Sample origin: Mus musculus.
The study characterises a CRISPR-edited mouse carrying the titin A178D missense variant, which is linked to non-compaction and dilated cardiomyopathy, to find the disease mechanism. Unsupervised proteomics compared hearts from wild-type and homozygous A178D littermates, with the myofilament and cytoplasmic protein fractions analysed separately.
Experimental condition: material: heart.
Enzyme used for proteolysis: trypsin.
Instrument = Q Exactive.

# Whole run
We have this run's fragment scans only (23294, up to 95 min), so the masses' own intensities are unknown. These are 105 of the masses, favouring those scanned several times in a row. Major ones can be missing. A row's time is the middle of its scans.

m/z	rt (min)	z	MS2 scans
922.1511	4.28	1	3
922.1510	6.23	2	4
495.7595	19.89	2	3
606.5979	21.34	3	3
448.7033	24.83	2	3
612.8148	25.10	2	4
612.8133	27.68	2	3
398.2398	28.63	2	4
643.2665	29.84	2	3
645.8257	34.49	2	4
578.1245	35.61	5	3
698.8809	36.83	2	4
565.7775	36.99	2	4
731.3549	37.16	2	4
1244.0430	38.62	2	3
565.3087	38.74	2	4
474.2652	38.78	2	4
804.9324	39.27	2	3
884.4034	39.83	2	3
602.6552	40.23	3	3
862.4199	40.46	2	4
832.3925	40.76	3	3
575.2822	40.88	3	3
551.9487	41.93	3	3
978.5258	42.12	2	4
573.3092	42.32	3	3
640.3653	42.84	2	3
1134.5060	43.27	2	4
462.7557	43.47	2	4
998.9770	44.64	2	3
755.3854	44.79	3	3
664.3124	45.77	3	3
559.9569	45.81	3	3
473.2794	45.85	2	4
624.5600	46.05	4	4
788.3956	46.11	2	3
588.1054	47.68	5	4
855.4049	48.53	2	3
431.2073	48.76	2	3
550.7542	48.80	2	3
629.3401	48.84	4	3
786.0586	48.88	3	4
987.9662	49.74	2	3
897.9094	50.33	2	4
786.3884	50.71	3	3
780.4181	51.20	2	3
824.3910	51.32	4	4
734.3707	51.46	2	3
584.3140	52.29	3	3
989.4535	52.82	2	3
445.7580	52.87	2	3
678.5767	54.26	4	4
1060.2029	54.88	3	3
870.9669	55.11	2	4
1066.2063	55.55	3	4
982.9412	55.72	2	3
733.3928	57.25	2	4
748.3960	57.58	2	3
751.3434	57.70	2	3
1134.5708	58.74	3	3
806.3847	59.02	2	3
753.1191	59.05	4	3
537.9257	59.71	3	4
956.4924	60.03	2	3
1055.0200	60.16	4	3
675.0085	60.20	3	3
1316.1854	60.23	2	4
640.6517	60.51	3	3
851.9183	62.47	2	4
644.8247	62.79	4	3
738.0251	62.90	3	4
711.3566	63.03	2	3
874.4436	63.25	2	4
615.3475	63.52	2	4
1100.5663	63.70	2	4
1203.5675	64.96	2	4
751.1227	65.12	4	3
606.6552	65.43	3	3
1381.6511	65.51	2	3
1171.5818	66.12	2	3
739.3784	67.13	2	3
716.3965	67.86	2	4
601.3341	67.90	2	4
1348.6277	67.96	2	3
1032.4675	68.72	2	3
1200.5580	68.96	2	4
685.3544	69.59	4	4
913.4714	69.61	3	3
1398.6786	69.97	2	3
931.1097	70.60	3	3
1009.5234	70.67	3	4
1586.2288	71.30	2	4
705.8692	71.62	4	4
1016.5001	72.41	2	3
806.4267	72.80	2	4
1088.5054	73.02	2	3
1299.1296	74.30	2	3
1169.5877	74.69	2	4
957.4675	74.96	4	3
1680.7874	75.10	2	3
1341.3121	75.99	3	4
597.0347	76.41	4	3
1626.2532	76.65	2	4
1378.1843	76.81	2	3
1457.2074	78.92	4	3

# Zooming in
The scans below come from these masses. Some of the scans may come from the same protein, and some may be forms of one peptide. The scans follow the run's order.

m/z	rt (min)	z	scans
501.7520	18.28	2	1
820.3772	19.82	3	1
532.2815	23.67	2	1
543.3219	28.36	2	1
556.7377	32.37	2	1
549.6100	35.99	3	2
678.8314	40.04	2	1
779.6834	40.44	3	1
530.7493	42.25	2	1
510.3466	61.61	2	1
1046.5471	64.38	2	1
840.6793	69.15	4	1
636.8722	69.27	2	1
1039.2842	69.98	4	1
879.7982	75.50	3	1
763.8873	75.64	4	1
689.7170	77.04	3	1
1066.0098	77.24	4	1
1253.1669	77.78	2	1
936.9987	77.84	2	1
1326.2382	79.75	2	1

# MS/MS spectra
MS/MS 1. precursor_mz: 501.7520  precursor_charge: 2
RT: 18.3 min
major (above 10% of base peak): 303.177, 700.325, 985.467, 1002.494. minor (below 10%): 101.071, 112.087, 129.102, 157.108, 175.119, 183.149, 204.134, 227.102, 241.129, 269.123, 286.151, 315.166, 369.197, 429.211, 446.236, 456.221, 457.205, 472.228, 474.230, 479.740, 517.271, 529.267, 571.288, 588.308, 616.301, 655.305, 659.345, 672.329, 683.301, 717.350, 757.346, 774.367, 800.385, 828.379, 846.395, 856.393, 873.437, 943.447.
Suggested sequence: RETSPEQR
Probability correct: 99%
From: Desmin (Des, P31001)
Fragment annotation: 101.071 imm. Q, 112.087 imm. R-NH3, 157.108 y1-H2O, 175.119 y1, 269.123 b2-NH3, 286.151 b2, 303.177 y2, 446.236 a4, 456.221 b4-H2O, 457.205 b4-NH3, 474.230 b4, 529.267 y4, 571.288 b5, 616.301 y5, 672.329 a6, 683.301 b6-NH3, 700.325 b6, 717.350 y6, 800.385 a7, 828.379 b7, 846.395 y7, 1002.494 parent

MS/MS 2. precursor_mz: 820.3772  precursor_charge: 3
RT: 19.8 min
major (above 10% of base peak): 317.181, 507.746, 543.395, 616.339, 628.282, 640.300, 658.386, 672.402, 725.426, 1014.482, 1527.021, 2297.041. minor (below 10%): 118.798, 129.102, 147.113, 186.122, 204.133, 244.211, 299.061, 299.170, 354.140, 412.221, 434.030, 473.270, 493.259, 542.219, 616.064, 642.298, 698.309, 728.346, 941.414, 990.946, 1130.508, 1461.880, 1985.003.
Suggested sequence: none found

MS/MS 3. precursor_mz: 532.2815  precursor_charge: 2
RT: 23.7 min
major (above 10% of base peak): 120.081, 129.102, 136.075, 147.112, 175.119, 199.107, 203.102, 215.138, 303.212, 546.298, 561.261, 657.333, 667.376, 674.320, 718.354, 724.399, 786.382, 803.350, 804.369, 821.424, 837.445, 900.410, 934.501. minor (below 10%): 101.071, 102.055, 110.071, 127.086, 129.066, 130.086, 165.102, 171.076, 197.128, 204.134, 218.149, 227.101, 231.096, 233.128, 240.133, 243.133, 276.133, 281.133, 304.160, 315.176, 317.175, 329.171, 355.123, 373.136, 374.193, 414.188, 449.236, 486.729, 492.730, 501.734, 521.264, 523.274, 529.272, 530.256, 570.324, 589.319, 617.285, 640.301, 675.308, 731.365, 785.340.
Suggested sequence: EIFQNEKR
Probability correct: 60%
From: NAD(P) transhydrogenase, mitochondrial (Nnt, Q61941), if the peptide is right
Fragment annotation: 101.071 imm. Q, 102.055 a1, 120.081 imm. F, 175.119 y1, 215.138 a2, 243.133 b2, 303.212 y2, 329.171 y5-NH3++, 523.274 parent-H2O++, 529.272 y4-NH3, 546.298 y4, 657.333 y5-NH3, 821.424 y6, 934.501 y7

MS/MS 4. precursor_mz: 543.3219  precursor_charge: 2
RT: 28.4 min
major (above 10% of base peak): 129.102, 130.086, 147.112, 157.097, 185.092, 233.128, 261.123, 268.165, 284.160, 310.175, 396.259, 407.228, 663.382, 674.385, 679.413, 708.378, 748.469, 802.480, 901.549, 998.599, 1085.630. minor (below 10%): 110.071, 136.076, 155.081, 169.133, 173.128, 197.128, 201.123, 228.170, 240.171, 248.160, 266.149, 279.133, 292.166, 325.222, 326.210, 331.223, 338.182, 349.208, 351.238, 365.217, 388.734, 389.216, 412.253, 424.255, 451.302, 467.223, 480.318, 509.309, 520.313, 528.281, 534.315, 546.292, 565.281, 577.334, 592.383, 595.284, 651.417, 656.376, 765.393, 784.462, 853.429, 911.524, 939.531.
Suggested sequence: SPVKPGIPYK
Probability correct: 99%
From: NAD(P) transhydrogenase, mitochondrial (Nnt, Q61941)
Fragment annotation: 129.102 y1-H2O, 130.086 y1-NH3, 136.076 imm. Y, 147.112 y1, 155.081 internal PG, 157.097 a2, 169.133 internal PV-CO, 185.092 b2, 197.128 internal PV, 228.170 internal VK, 233.128 internal PY-CO, 261.123 internal PY, 266.149 b3-H2O, 268.165 internal PGI, 284.160 b3, 292.166 y2-H2O, 310.175 y2, 325.222 internal PVK, 365.217 internal PGIP, 388.734 b8++, 389.216 y3-H2O, 396.259 internal KPGI, 407.228 y3, 412.253 b4, 509.309 b5, 520.313 y4, 528.281 internal PGIPY, 534.315 parent-H2O++, 577.334 y5, 592.383 internal PVKPGI, 651.417 a7, 674.385 y6, 679.413 b7, 802.480 y7, 901.549 y8, 939.531 b9, 998.599 y9, 1085.630 parent

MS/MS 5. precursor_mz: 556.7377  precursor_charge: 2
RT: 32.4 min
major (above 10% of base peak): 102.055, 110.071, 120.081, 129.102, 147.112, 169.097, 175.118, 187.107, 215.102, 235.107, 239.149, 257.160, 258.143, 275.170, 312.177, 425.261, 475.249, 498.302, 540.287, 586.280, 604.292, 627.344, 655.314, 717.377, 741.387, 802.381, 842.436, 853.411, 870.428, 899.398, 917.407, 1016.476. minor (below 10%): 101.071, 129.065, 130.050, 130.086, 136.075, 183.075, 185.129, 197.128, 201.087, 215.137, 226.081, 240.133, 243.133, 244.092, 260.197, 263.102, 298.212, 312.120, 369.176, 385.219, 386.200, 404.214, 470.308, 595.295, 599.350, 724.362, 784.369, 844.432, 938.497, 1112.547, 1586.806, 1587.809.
Suggested sequence: unidentified

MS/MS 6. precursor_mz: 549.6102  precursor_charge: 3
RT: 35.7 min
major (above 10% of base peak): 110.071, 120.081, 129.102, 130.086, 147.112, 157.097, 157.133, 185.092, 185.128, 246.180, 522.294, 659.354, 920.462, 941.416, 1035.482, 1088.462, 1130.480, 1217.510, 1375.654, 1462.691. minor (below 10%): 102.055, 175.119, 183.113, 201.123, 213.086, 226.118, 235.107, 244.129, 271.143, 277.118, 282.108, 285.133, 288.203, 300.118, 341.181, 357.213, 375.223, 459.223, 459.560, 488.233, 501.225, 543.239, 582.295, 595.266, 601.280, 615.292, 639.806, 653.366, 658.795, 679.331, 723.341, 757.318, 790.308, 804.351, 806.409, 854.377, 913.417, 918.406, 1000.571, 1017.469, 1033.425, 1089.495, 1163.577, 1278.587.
Suggested sequence: AISPDKDNFHFEVK
Probability correct: 99%
From: NAD(P) transhydrogenase, mitochondrial (Nnt, Q61941)
Fragment annotation: 102.055 imm. E, 110.071 imm. H, 120.081 imm. F, 129.102 y1-H2O, 130.086 y1-NH3, 147.112 y1, 157.097 internal SP-CO, 157.133 a2, 183.113 internal IS-H2O, 185.092 internal SP, 185.128 b2, 201.123 internal IS, 213.086 internal PD, 244.129 internal DK, 246.180 y2, 277.118 internal FE, 282.108 internal SPD-H2O, 285.133 internal FH, 300.118 internal SPD, 341.181 internal PDK, 357.213 y3-H2O, 375.223 y3, 459.223 y11+++, 488.233 y12+++, 522.294 y4, 582.295 y9++, 639.806 y10++, 659.354 y5, 679.331 y11-H2O++, 723.341 y12-NH3++, 806.409 y6, 920.462 y7, 1017.469 y8-H2O, 1035.482 y8, 1163.577 y9, 1278.587 y10, 1375.654 y11, 1462.691 y12

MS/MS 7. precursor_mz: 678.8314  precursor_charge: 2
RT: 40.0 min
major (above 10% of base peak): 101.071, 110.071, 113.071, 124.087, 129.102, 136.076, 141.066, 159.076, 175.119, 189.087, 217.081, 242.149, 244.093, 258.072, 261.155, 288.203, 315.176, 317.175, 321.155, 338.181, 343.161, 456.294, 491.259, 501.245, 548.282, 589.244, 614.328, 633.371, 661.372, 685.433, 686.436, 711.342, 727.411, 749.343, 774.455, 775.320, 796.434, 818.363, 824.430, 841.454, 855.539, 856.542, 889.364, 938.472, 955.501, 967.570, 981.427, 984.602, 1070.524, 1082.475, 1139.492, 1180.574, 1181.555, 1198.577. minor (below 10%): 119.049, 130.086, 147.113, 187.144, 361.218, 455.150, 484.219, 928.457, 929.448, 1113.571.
Suggested sequence: GTQDNNLLYYR
Probability correct: 99%
From: Laminin subunit alpha-5 (Lama5, Q61001)
Fragment annotation: 101.071 imm. Q, 136.076 imm. Y, 141.066 b2-H2O, 159.076 b2, 175.119 y1, 244.093 internal QD, 321.155 y2-NH3, 338.181 y2, 484.219 y3-NH3, 501.245 y3, 614.328 y4, 727.411 y5, 824.430 y6-NH3, 841.454 y6, 938.472 y7-NH3, 955.501 y7, 1070.524 y8, 1180.574 y9-H2O, 1181.555 y9-NH3, 1198.577 y9

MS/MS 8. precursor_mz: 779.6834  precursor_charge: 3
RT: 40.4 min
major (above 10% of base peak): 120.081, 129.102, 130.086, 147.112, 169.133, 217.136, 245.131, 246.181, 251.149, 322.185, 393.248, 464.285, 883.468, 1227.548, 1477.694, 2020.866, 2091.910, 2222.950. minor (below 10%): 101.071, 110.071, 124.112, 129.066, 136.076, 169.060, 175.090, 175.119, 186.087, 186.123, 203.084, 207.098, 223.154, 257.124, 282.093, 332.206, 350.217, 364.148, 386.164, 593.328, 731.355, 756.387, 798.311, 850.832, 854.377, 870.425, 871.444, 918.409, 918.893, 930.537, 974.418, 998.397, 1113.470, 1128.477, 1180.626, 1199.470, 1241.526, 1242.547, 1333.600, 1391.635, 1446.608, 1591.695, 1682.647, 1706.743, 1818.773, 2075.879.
Suggested sequence: no confident match

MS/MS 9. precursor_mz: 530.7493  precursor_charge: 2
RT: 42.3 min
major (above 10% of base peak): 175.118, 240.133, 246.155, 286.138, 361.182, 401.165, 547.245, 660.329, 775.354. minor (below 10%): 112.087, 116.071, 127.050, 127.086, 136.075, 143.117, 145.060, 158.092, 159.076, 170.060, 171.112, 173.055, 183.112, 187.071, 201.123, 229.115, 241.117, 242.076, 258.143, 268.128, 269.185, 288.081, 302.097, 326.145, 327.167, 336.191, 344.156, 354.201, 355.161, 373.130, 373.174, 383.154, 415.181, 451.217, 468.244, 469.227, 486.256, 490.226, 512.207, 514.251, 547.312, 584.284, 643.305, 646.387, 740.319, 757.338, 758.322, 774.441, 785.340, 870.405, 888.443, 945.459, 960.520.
Suggested sequence: DGEVLEDQR
Probability correct: 99%
From: C230071H18Rik protein (C230071H18Rik, Q8C801)
Fragment annotation: 112.087 imm. R-NH3, 145.060 a2, 158.092 y1-NH3, 159.076 internal GE-CO, 173.055 b2, 175.118 y1, 187.071 internal GE, 268.128 internal GEV-H2O, 286.138 internal GEV, 302.097 b3, 373.174 a4, 383.154 b4-H2O, 401.165 b4, 486.256 a5, 514.251 b5, 547.245 y4, 660.329 y5, 758.322 b7, 888.443 y7, 945.459 y8

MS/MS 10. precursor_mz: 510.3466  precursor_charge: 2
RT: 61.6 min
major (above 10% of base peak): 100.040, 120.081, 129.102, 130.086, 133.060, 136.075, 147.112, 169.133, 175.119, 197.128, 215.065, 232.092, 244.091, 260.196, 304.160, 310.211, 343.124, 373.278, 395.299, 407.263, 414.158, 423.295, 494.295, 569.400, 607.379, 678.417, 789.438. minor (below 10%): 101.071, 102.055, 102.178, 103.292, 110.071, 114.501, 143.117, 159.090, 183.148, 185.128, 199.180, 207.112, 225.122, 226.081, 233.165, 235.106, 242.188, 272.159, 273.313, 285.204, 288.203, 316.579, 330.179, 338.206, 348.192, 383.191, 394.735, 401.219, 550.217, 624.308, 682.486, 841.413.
Suggested sequence: unidentified

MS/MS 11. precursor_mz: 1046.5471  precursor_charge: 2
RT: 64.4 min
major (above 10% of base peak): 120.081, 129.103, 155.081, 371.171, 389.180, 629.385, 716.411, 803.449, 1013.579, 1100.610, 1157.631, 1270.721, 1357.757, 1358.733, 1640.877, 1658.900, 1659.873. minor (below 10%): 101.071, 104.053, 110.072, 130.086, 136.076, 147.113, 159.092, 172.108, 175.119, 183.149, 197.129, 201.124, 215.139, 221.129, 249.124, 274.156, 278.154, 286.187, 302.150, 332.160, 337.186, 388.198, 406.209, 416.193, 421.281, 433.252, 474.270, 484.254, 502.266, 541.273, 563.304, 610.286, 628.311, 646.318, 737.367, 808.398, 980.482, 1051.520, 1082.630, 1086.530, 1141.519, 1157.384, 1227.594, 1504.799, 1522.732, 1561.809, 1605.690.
Suggested sequence: TFGGAPGFSLGSPLSSPVFPR[+14.0157]
Probability correct: 75%
From: Desmin (Des, P31001), if the peptide is right
Fragment annotation: 120.081 imm. F, 155.081 internal PG, 172.108 y1-NH3, 197.129 internal PV, 201.124 internal SL, 221.129 a2, 249.124 b2, 278.154 a3, 286.187 y2, 302.150 internal PGF, 389.180 internal PGFS, 416.193 b5-H2O, 433.252 y3, 502.266 internal PGFSL, 629.385 y5, 716.411 y6, 803.449 y7, 1013.579 y9, 1100.610 y10, 1157.631 y11, 1270.721 y12, 1357.757 y13, 1504.799 y14, 1561.809 y15, 1640.877 y16-H2O, 1658.900 y16

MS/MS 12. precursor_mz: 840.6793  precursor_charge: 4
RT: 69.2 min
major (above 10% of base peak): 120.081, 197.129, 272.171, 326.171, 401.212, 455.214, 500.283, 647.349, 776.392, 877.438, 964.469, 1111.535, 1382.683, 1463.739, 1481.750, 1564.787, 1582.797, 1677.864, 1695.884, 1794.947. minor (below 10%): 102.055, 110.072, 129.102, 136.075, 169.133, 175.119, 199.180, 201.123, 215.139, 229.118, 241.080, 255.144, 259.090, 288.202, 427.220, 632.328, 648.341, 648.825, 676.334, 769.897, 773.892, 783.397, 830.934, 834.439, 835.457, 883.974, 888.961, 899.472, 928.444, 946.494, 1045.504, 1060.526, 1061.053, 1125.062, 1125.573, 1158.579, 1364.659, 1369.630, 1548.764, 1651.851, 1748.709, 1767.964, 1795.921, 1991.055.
Suggested sequence: LTAEQAHFFLHSVTLVPVEEFSTEFVEPR
Probability correct: 98%
From: Laminin subunit alpha-5 (Lama5, Q61001)
Fragment annotation: 102.055 imm. E, 110.072 imm. H, 120.081 imm. F, 175.119 y1, 197.129 b2-H2O, 201.123 internal VT, 215.139 b2, 229.118 internal VE, 241.080 internal EE-H2O, 255.144 y2-NH3, 259.090 internal EE, 272.171 y2, 326.171 internal PVE, 401.212 y3, 455.214 internal PVEE, 500.283 y4, 647.349 y5, 776.392 y6, 783.397 b14-NH3++, 877.438 y7, 946.494 b17++, 964.469 y8, 1045.504 b9, 1111.535 y9, 1158.579 b10, 1364.659 b12-H2O, 1369.630 y11, 1382.683 b12, 1463.739 b13-H2O, 1481.750 b13, 1564.787 b14-H2O, 1582.797 b14, 1677.864 b15-H2O, 1695.884 b15, 1794.947 b16, 1991.055 b18

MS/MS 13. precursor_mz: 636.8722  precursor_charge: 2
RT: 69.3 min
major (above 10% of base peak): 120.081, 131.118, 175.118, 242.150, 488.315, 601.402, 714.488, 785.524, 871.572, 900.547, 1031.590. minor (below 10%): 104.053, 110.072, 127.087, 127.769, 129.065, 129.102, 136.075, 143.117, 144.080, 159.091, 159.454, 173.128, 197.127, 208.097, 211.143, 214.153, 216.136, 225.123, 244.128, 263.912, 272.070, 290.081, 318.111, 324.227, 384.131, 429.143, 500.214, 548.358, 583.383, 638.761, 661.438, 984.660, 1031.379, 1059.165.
Suggested sequence: LQMDALISLLR
Probability correct: 99%
From: Myosin XVIIIb (Myo18b, E9PV66)
Fragment annotation: 104.053 imm. M, 175.118 y1, 214.153 a2, 225.123 b2-NH3, 242.150 b2, 318.111 internal MDA, 488.315 y4, 601.402 y5, 714.488 y6, 785.524 y7, 900.547 y8, 1031.590 y9

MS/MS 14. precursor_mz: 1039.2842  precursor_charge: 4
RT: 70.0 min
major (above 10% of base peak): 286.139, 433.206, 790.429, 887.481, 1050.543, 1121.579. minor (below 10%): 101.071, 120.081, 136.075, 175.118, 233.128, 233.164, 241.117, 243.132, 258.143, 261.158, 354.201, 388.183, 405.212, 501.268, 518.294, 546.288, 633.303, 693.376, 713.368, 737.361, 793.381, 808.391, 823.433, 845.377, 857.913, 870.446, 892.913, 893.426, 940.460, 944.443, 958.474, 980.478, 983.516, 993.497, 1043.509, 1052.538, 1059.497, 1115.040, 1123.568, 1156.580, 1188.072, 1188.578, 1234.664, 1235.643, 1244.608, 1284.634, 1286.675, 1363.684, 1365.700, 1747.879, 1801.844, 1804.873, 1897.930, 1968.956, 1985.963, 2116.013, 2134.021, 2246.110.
Suggested sequence: GDIFIPYESRPDVVLQGNQMSIAFLELAYPPPGQVHR
Probability correct: 90%
From: Laminin subunit alpha-5 (Lama5, Q61001)
Fragment annotation: 101.071 imm. Q, 120.081 imm. F, 136.075 imm. Y, 175.118 y1, 233.164 internal IF-CO, 243.132 internal LE, 258.143 a3, 261.158 internal IF, 286.139 b3, 405.212 a4, 433.206 b4, 518.294 a5, 546.288 b5, 693.376 y6, 790.429 y7, 870.446 y8-NH3, 887.481 y8, 1050.543 y9, 1121.579 y10, 1234.664 y11, 1747.879 y31-NH3++

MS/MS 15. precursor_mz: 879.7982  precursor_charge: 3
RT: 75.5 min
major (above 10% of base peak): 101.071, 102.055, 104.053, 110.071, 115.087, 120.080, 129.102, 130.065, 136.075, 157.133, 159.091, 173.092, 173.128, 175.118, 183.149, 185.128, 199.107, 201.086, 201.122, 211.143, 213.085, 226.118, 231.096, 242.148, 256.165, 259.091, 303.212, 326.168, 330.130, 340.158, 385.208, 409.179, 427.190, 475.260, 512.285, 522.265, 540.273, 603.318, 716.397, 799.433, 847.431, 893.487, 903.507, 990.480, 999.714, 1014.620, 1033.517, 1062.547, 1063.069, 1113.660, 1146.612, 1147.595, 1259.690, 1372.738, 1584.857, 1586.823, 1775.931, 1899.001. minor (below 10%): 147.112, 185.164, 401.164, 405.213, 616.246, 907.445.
Suggested sequence: ALAEEPQNSLPDIIIWMLQGDKR
Probability correct: 99%
From: Dysferlin (Dysf, Q9ESD7)
Fragment annotation: 101.071 imm. Q, 102.055 imm. E, 104.053 imm. M, 157.133 a2, 159.091 imm. W, 173.092 internal AE-CO, 173.128 internal SL-CO, 175.118 y1, 183.149 internal LP-CO, 185.128 b2, 201.086 internal AE, 201.122 internal SL, 211.143 internal LP, 213.085 internal PD, 226.118 internal PQ, 231.096 internal EE-CO, 242.148 internal LQ, 256.165 b3, 259.091 internal EE, 303.212 y2, 326.168 internal LPD, 330.130 internal AEE, 340.158 internal PQN, 385.208 b4, 427.190 internal PQNS, 475.260 y4, 540.273 internal PQNSL, 603.318 y5, 716.397 y6, 847.431 y7, 1033.517 y8, 1062.547 y18++, 1146.612 y9, 1259.690 y10, 1584.857 y13, 1586.823 b15-H2O, 1899.001 y16

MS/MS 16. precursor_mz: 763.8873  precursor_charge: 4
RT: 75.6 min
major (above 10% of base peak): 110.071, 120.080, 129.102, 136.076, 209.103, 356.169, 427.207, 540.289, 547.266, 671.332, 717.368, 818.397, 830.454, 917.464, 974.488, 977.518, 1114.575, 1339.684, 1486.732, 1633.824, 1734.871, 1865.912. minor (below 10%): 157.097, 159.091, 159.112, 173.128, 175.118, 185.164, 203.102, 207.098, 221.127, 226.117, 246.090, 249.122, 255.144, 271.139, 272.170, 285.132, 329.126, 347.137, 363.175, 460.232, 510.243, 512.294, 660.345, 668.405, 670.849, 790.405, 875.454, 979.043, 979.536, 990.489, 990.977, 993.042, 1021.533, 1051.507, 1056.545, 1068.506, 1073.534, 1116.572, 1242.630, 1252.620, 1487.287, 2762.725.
Suggested sequence: AHFAIMFVGVNMTFFPQHFLGLSGMPR
Probability correct: 99%
From: Cytochrome c oxidase subunit 1 (Mtco1, P00397)
Fragment annotation: 110.071 imm. H, 120.080 imm. F, 129.102 internal VG-CO, 157.097 internal VG, 175.118 y1, 209.103 b2, 221.127 internal TF-CO, 226.117 internal PQ, 246.090 internal NM, 249.122 internal TF, 255.144 y2-NH3, 271.139 internal GVN, 272.170 y2, 285.132 internal HF, 329.126 internal NMT-H2O, 347.137 internal NMT, 356.169 b3, 363.175 internal PQH, 427.207 b4, 460.232 y4, 510.243 internal FPQH, 512.294 a5, 540.289 b5, 547.266 y5, 660.345 y6, 671.332 b6, 717.368 y7, 790.405 a7, 818.397 b7, 830.454 y8, 917.464 b8, 974.488 b9, 977.518 y9, 990.489 y17++, 1114.575 y10, 1242.630 y11, 1339.684 y12, 1633.824 y14, 1734.871 y15, 1865.912 y16

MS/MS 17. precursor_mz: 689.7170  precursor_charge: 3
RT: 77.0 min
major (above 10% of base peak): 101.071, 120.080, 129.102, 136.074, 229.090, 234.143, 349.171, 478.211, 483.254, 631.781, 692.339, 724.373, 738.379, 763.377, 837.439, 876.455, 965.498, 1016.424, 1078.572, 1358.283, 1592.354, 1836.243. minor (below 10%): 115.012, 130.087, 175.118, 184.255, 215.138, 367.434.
Suggested sequence: THALLSDVQLLLATIEDSK
Probability correct: 99%
From: Myosin XVIIIb (Myo18b, E9PV66)
Fragment annotation: 101.071 imm. Q, 129.102 y1-H2O, 130.087 y1-NH3, 215.138 internal TI, 234.143 y2, 349.171 y3, 478.211 y4, 483.254 b9++, 692.339 y6, 738.379 b7, 763.377 y7, 837.439 b8, 876.455 y8, 965.498 b9, 1078.572 b10

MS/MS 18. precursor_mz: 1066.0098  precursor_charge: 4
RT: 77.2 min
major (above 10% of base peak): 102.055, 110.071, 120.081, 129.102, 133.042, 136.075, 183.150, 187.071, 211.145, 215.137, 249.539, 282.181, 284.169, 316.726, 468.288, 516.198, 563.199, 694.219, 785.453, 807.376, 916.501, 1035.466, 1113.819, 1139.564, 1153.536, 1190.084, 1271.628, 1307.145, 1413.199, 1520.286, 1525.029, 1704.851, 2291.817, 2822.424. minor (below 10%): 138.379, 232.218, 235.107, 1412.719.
Suggested sequence: DFC[+57.0215]GTMVIEGEEAPIAYTLDDTKPDGTYAAIMGFILAHK
Probability correct: 60%
From: Amine oxidase [flavin-containing] B (Maob, Q8BW75), if the peptide is right
Fragment annotation: 102.055 imm. E, 110.071 imm. H, 120.081 imm. F, 129.102 y1-H2O, 133.042 imm. C(cam), 136.075 imm. Y, 187.071 internal EG, 215.137 internal TL, 235.107 a2, 282.181 internal API, 284.169 y2, 468.288 y4, 694.219 b6-H2O, 785.453 y7, 916.501 y8, 1704.851 y16, 2822.424 y26

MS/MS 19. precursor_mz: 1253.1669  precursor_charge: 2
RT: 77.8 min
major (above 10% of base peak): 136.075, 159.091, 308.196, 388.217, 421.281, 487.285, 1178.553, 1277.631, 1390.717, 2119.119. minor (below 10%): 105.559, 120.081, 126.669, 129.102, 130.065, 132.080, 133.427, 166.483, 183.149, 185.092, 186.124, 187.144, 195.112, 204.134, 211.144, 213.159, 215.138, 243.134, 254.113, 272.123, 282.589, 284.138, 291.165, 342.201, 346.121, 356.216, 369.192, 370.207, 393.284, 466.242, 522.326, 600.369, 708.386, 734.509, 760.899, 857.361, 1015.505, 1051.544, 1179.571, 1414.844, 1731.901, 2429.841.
Suggested sequence: LSWPPLLTADSGYYVLELVPSGK
Probability correct: 90%
From: von Willebrand factor A domain-containing protein 1 (Vwa1, Q8R2Z5)
Fragment annotation: 129.102 y1-H2O, 136.075 imm. Y, 159.091 imm. W, 183.149 internal PL-CO, 185.092 internal PS, 186.124 y2-H2O, 187.144 internal LT-CO, 195.112 internal PP, 204.134 y2, 211.144 internal PL, 213.159 internal VL, 215.138 internal LT, 243.134 internal LE, 284.138 internal WP, 291.165 y3, 308.196 internal PPL, 342.201 internal VLE, 356.216 internal LEL, 369.192 b3-H2O, 370.207 y4-H2O, 388.217 y4, 421.281 internal PPLL, 466.242 b4-H2O, 487.285 y5, 522.326 internal PPLLT, 600.369 y6, 1051.544 y20-NH3++, 2119.119 y20

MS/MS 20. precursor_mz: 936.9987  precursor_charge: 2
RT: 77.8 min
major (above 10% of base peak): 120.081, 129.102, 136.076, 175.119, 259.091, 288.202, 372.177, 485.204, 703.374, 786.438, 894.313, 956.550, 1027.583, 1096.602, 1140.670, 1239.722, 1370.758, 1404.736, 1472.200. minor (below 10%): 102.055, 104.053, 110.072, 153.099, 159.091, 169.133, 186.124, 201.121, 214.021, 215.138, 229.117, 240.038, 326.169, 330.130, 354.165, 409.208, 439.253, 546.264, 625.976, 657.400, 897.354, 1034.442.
Suggested sequence: EELMMVLAGLEQLQIR
Probability correct: 99%
From: Laminin subunit alpha-5 (Lama5, Q61001)
Fragment annotation: 102.055 a1, 104.053 imm. M, 175.119 y1, 259.091 b2, 288.202 y2, 354.165 b3-H2O, 372.177 b3, 485.204 b4-H2O, 657.400 y5, 786.438 y6, 956.550 y8, 1027.583 y9, 1140.670 y10, 1239.722 y11, 1370.758 y12

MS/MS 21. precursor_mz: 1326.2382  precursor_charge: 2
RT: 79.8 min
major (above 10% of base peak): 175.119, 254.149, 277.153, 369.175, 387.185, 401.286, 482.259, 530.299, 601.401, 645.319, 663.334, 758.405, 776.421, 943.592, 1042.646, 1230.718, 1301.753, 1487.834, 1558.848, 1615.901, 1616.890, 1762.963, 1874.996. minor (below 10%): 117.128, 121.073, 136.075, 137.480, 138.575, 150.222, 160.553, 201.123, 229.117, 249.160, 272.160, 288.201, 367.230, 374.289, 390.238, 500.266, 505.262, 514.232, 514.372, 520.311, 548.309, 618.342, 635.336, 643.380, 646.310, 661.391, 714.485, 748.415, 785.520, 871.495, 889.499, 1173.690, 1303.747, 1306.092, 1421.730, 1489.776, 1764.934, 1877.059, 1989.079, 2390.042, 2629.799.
Suggested sequence: DIGTLYLLFGAWAGMVGTALSILIR
Probability correct: 99%
From: Cytochrome c oxidase subunit 1 (Mtco1, P00397)
Fragment annotation: 136.075 imm. Y, 175.119 y1, 201.123 a2, 229.117 b2, 249.160 internal LY-CO, 254.149 internal IGT-H2O, 272.160 internal IGT, 277.153 internal LY, 288.201 y2, 369.175 b4-H2O, 387.185 b4, 390.238 internal LYL, 401.286 y3, 482.259 b5-H2O, 500.266 b5, 514.372 y4, 601.401 y5, 635.336 a6, 645.319 b6-H2O, 663.334 b6, 714.485 y6, 758.405 b7-H2O, 776.421 b7, 785.520 y7, 871.495 b8-H2O, 889.499 b8, 943.592 y9, 1042.646 y10, 1173.690 y11, 1230.718 y12, 1301.753 y13, 1421.730 b13, 1487.834 y14, 1558.848 y15, 1615.901 y16, 1616.890 y16 13C, 1762.963 y17

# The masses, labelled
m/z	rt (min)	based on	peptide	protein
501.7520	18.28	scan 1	RETSPEQR	Des
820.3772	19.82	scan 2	unknown	-
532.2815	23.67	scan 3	EIFQNEKR (uncertain)	Nnt, if the peptide is right
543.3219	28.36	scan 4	SPVKPGIPYK	Nnt
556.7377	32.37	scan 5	unknown	-
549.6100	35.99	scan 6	AISPDKDNFHFEVK	Nnt
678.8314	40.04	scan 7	GTQDNNLLYYR	Lama5
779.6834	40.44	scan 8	unknown	-
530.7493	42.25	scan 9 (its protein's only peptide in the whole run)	DGEVLEDQR	C230071H18Rik protein (Q8C801) (rests on one peptide)
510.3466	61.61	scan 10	unknown	-
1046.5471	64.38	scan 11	TFGGAPGFSLGSPLSSPVFPR[+14.0157] (uncertain)	Des, if the peptide is right
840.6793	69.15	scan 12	LTAEQAHFFLHSVTLVPVEEFSTEFVEPR	Lama5
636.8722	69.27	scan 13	LQMDALISLLR	Myo18b
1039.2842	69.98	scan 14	GDIFIPYESRPDVVLQGNQMSIAFLELAYPPPGQVHR	Lama5
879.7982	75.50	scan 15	ALAEEPQNSLPDIIIWMLQGDKR	Dysf
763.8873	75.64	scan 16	AHFAIMFVGVNMTFFPQHFLGLSGMPR	Mtco1
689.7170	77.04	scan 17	THALLSDVQLLLATIEDSK	Myo18b
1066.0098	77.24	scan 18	DFC[+57.0215]GTMVIEGEEAPIAYTLDDTKPDGTYAAIMGFILAHK (uncertain)	Maob, if the peptide is right
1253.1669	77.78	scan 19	LSWPPLLTADSGYYVLELVPSGK	Vwa1
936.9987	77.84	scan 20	EELMMVLAGLEQLQIR	Lama5
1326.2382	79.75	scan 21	DIGTLYLLFGAWAGMVGTALSILIR	Mtco1

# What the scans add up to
- Scans 4 and 6: 2 peptides of NAD(P) transhydrogenase, mitochondrial (Nnt, Q61941). These scans cover residues 46-55 and 398-411 of its 1086 residues. Scan 3 may belong here too.
- Scans 7, 12, 14 and 20: 4 peptides of Laminin subunit alpha-5 (Lama5, Q61001). These scans cover residues 1180-1208, 1724-1760, 1782-1797 and 3159-3169 of its 3718 residues.
- Scans 13 and 17: 2 peptides of Myosin XVIIIb (Myo18b, E9PV66). These scans cover residues 1223-1233 and 1847-1865 of its 2605 residues.
- Scans 16 and 21: 2 peptides of Cytochrome c oxidase subunit 1 (Mtco1, P00397). These scans cover residues 14-38 and 412-438 of its 514 residues.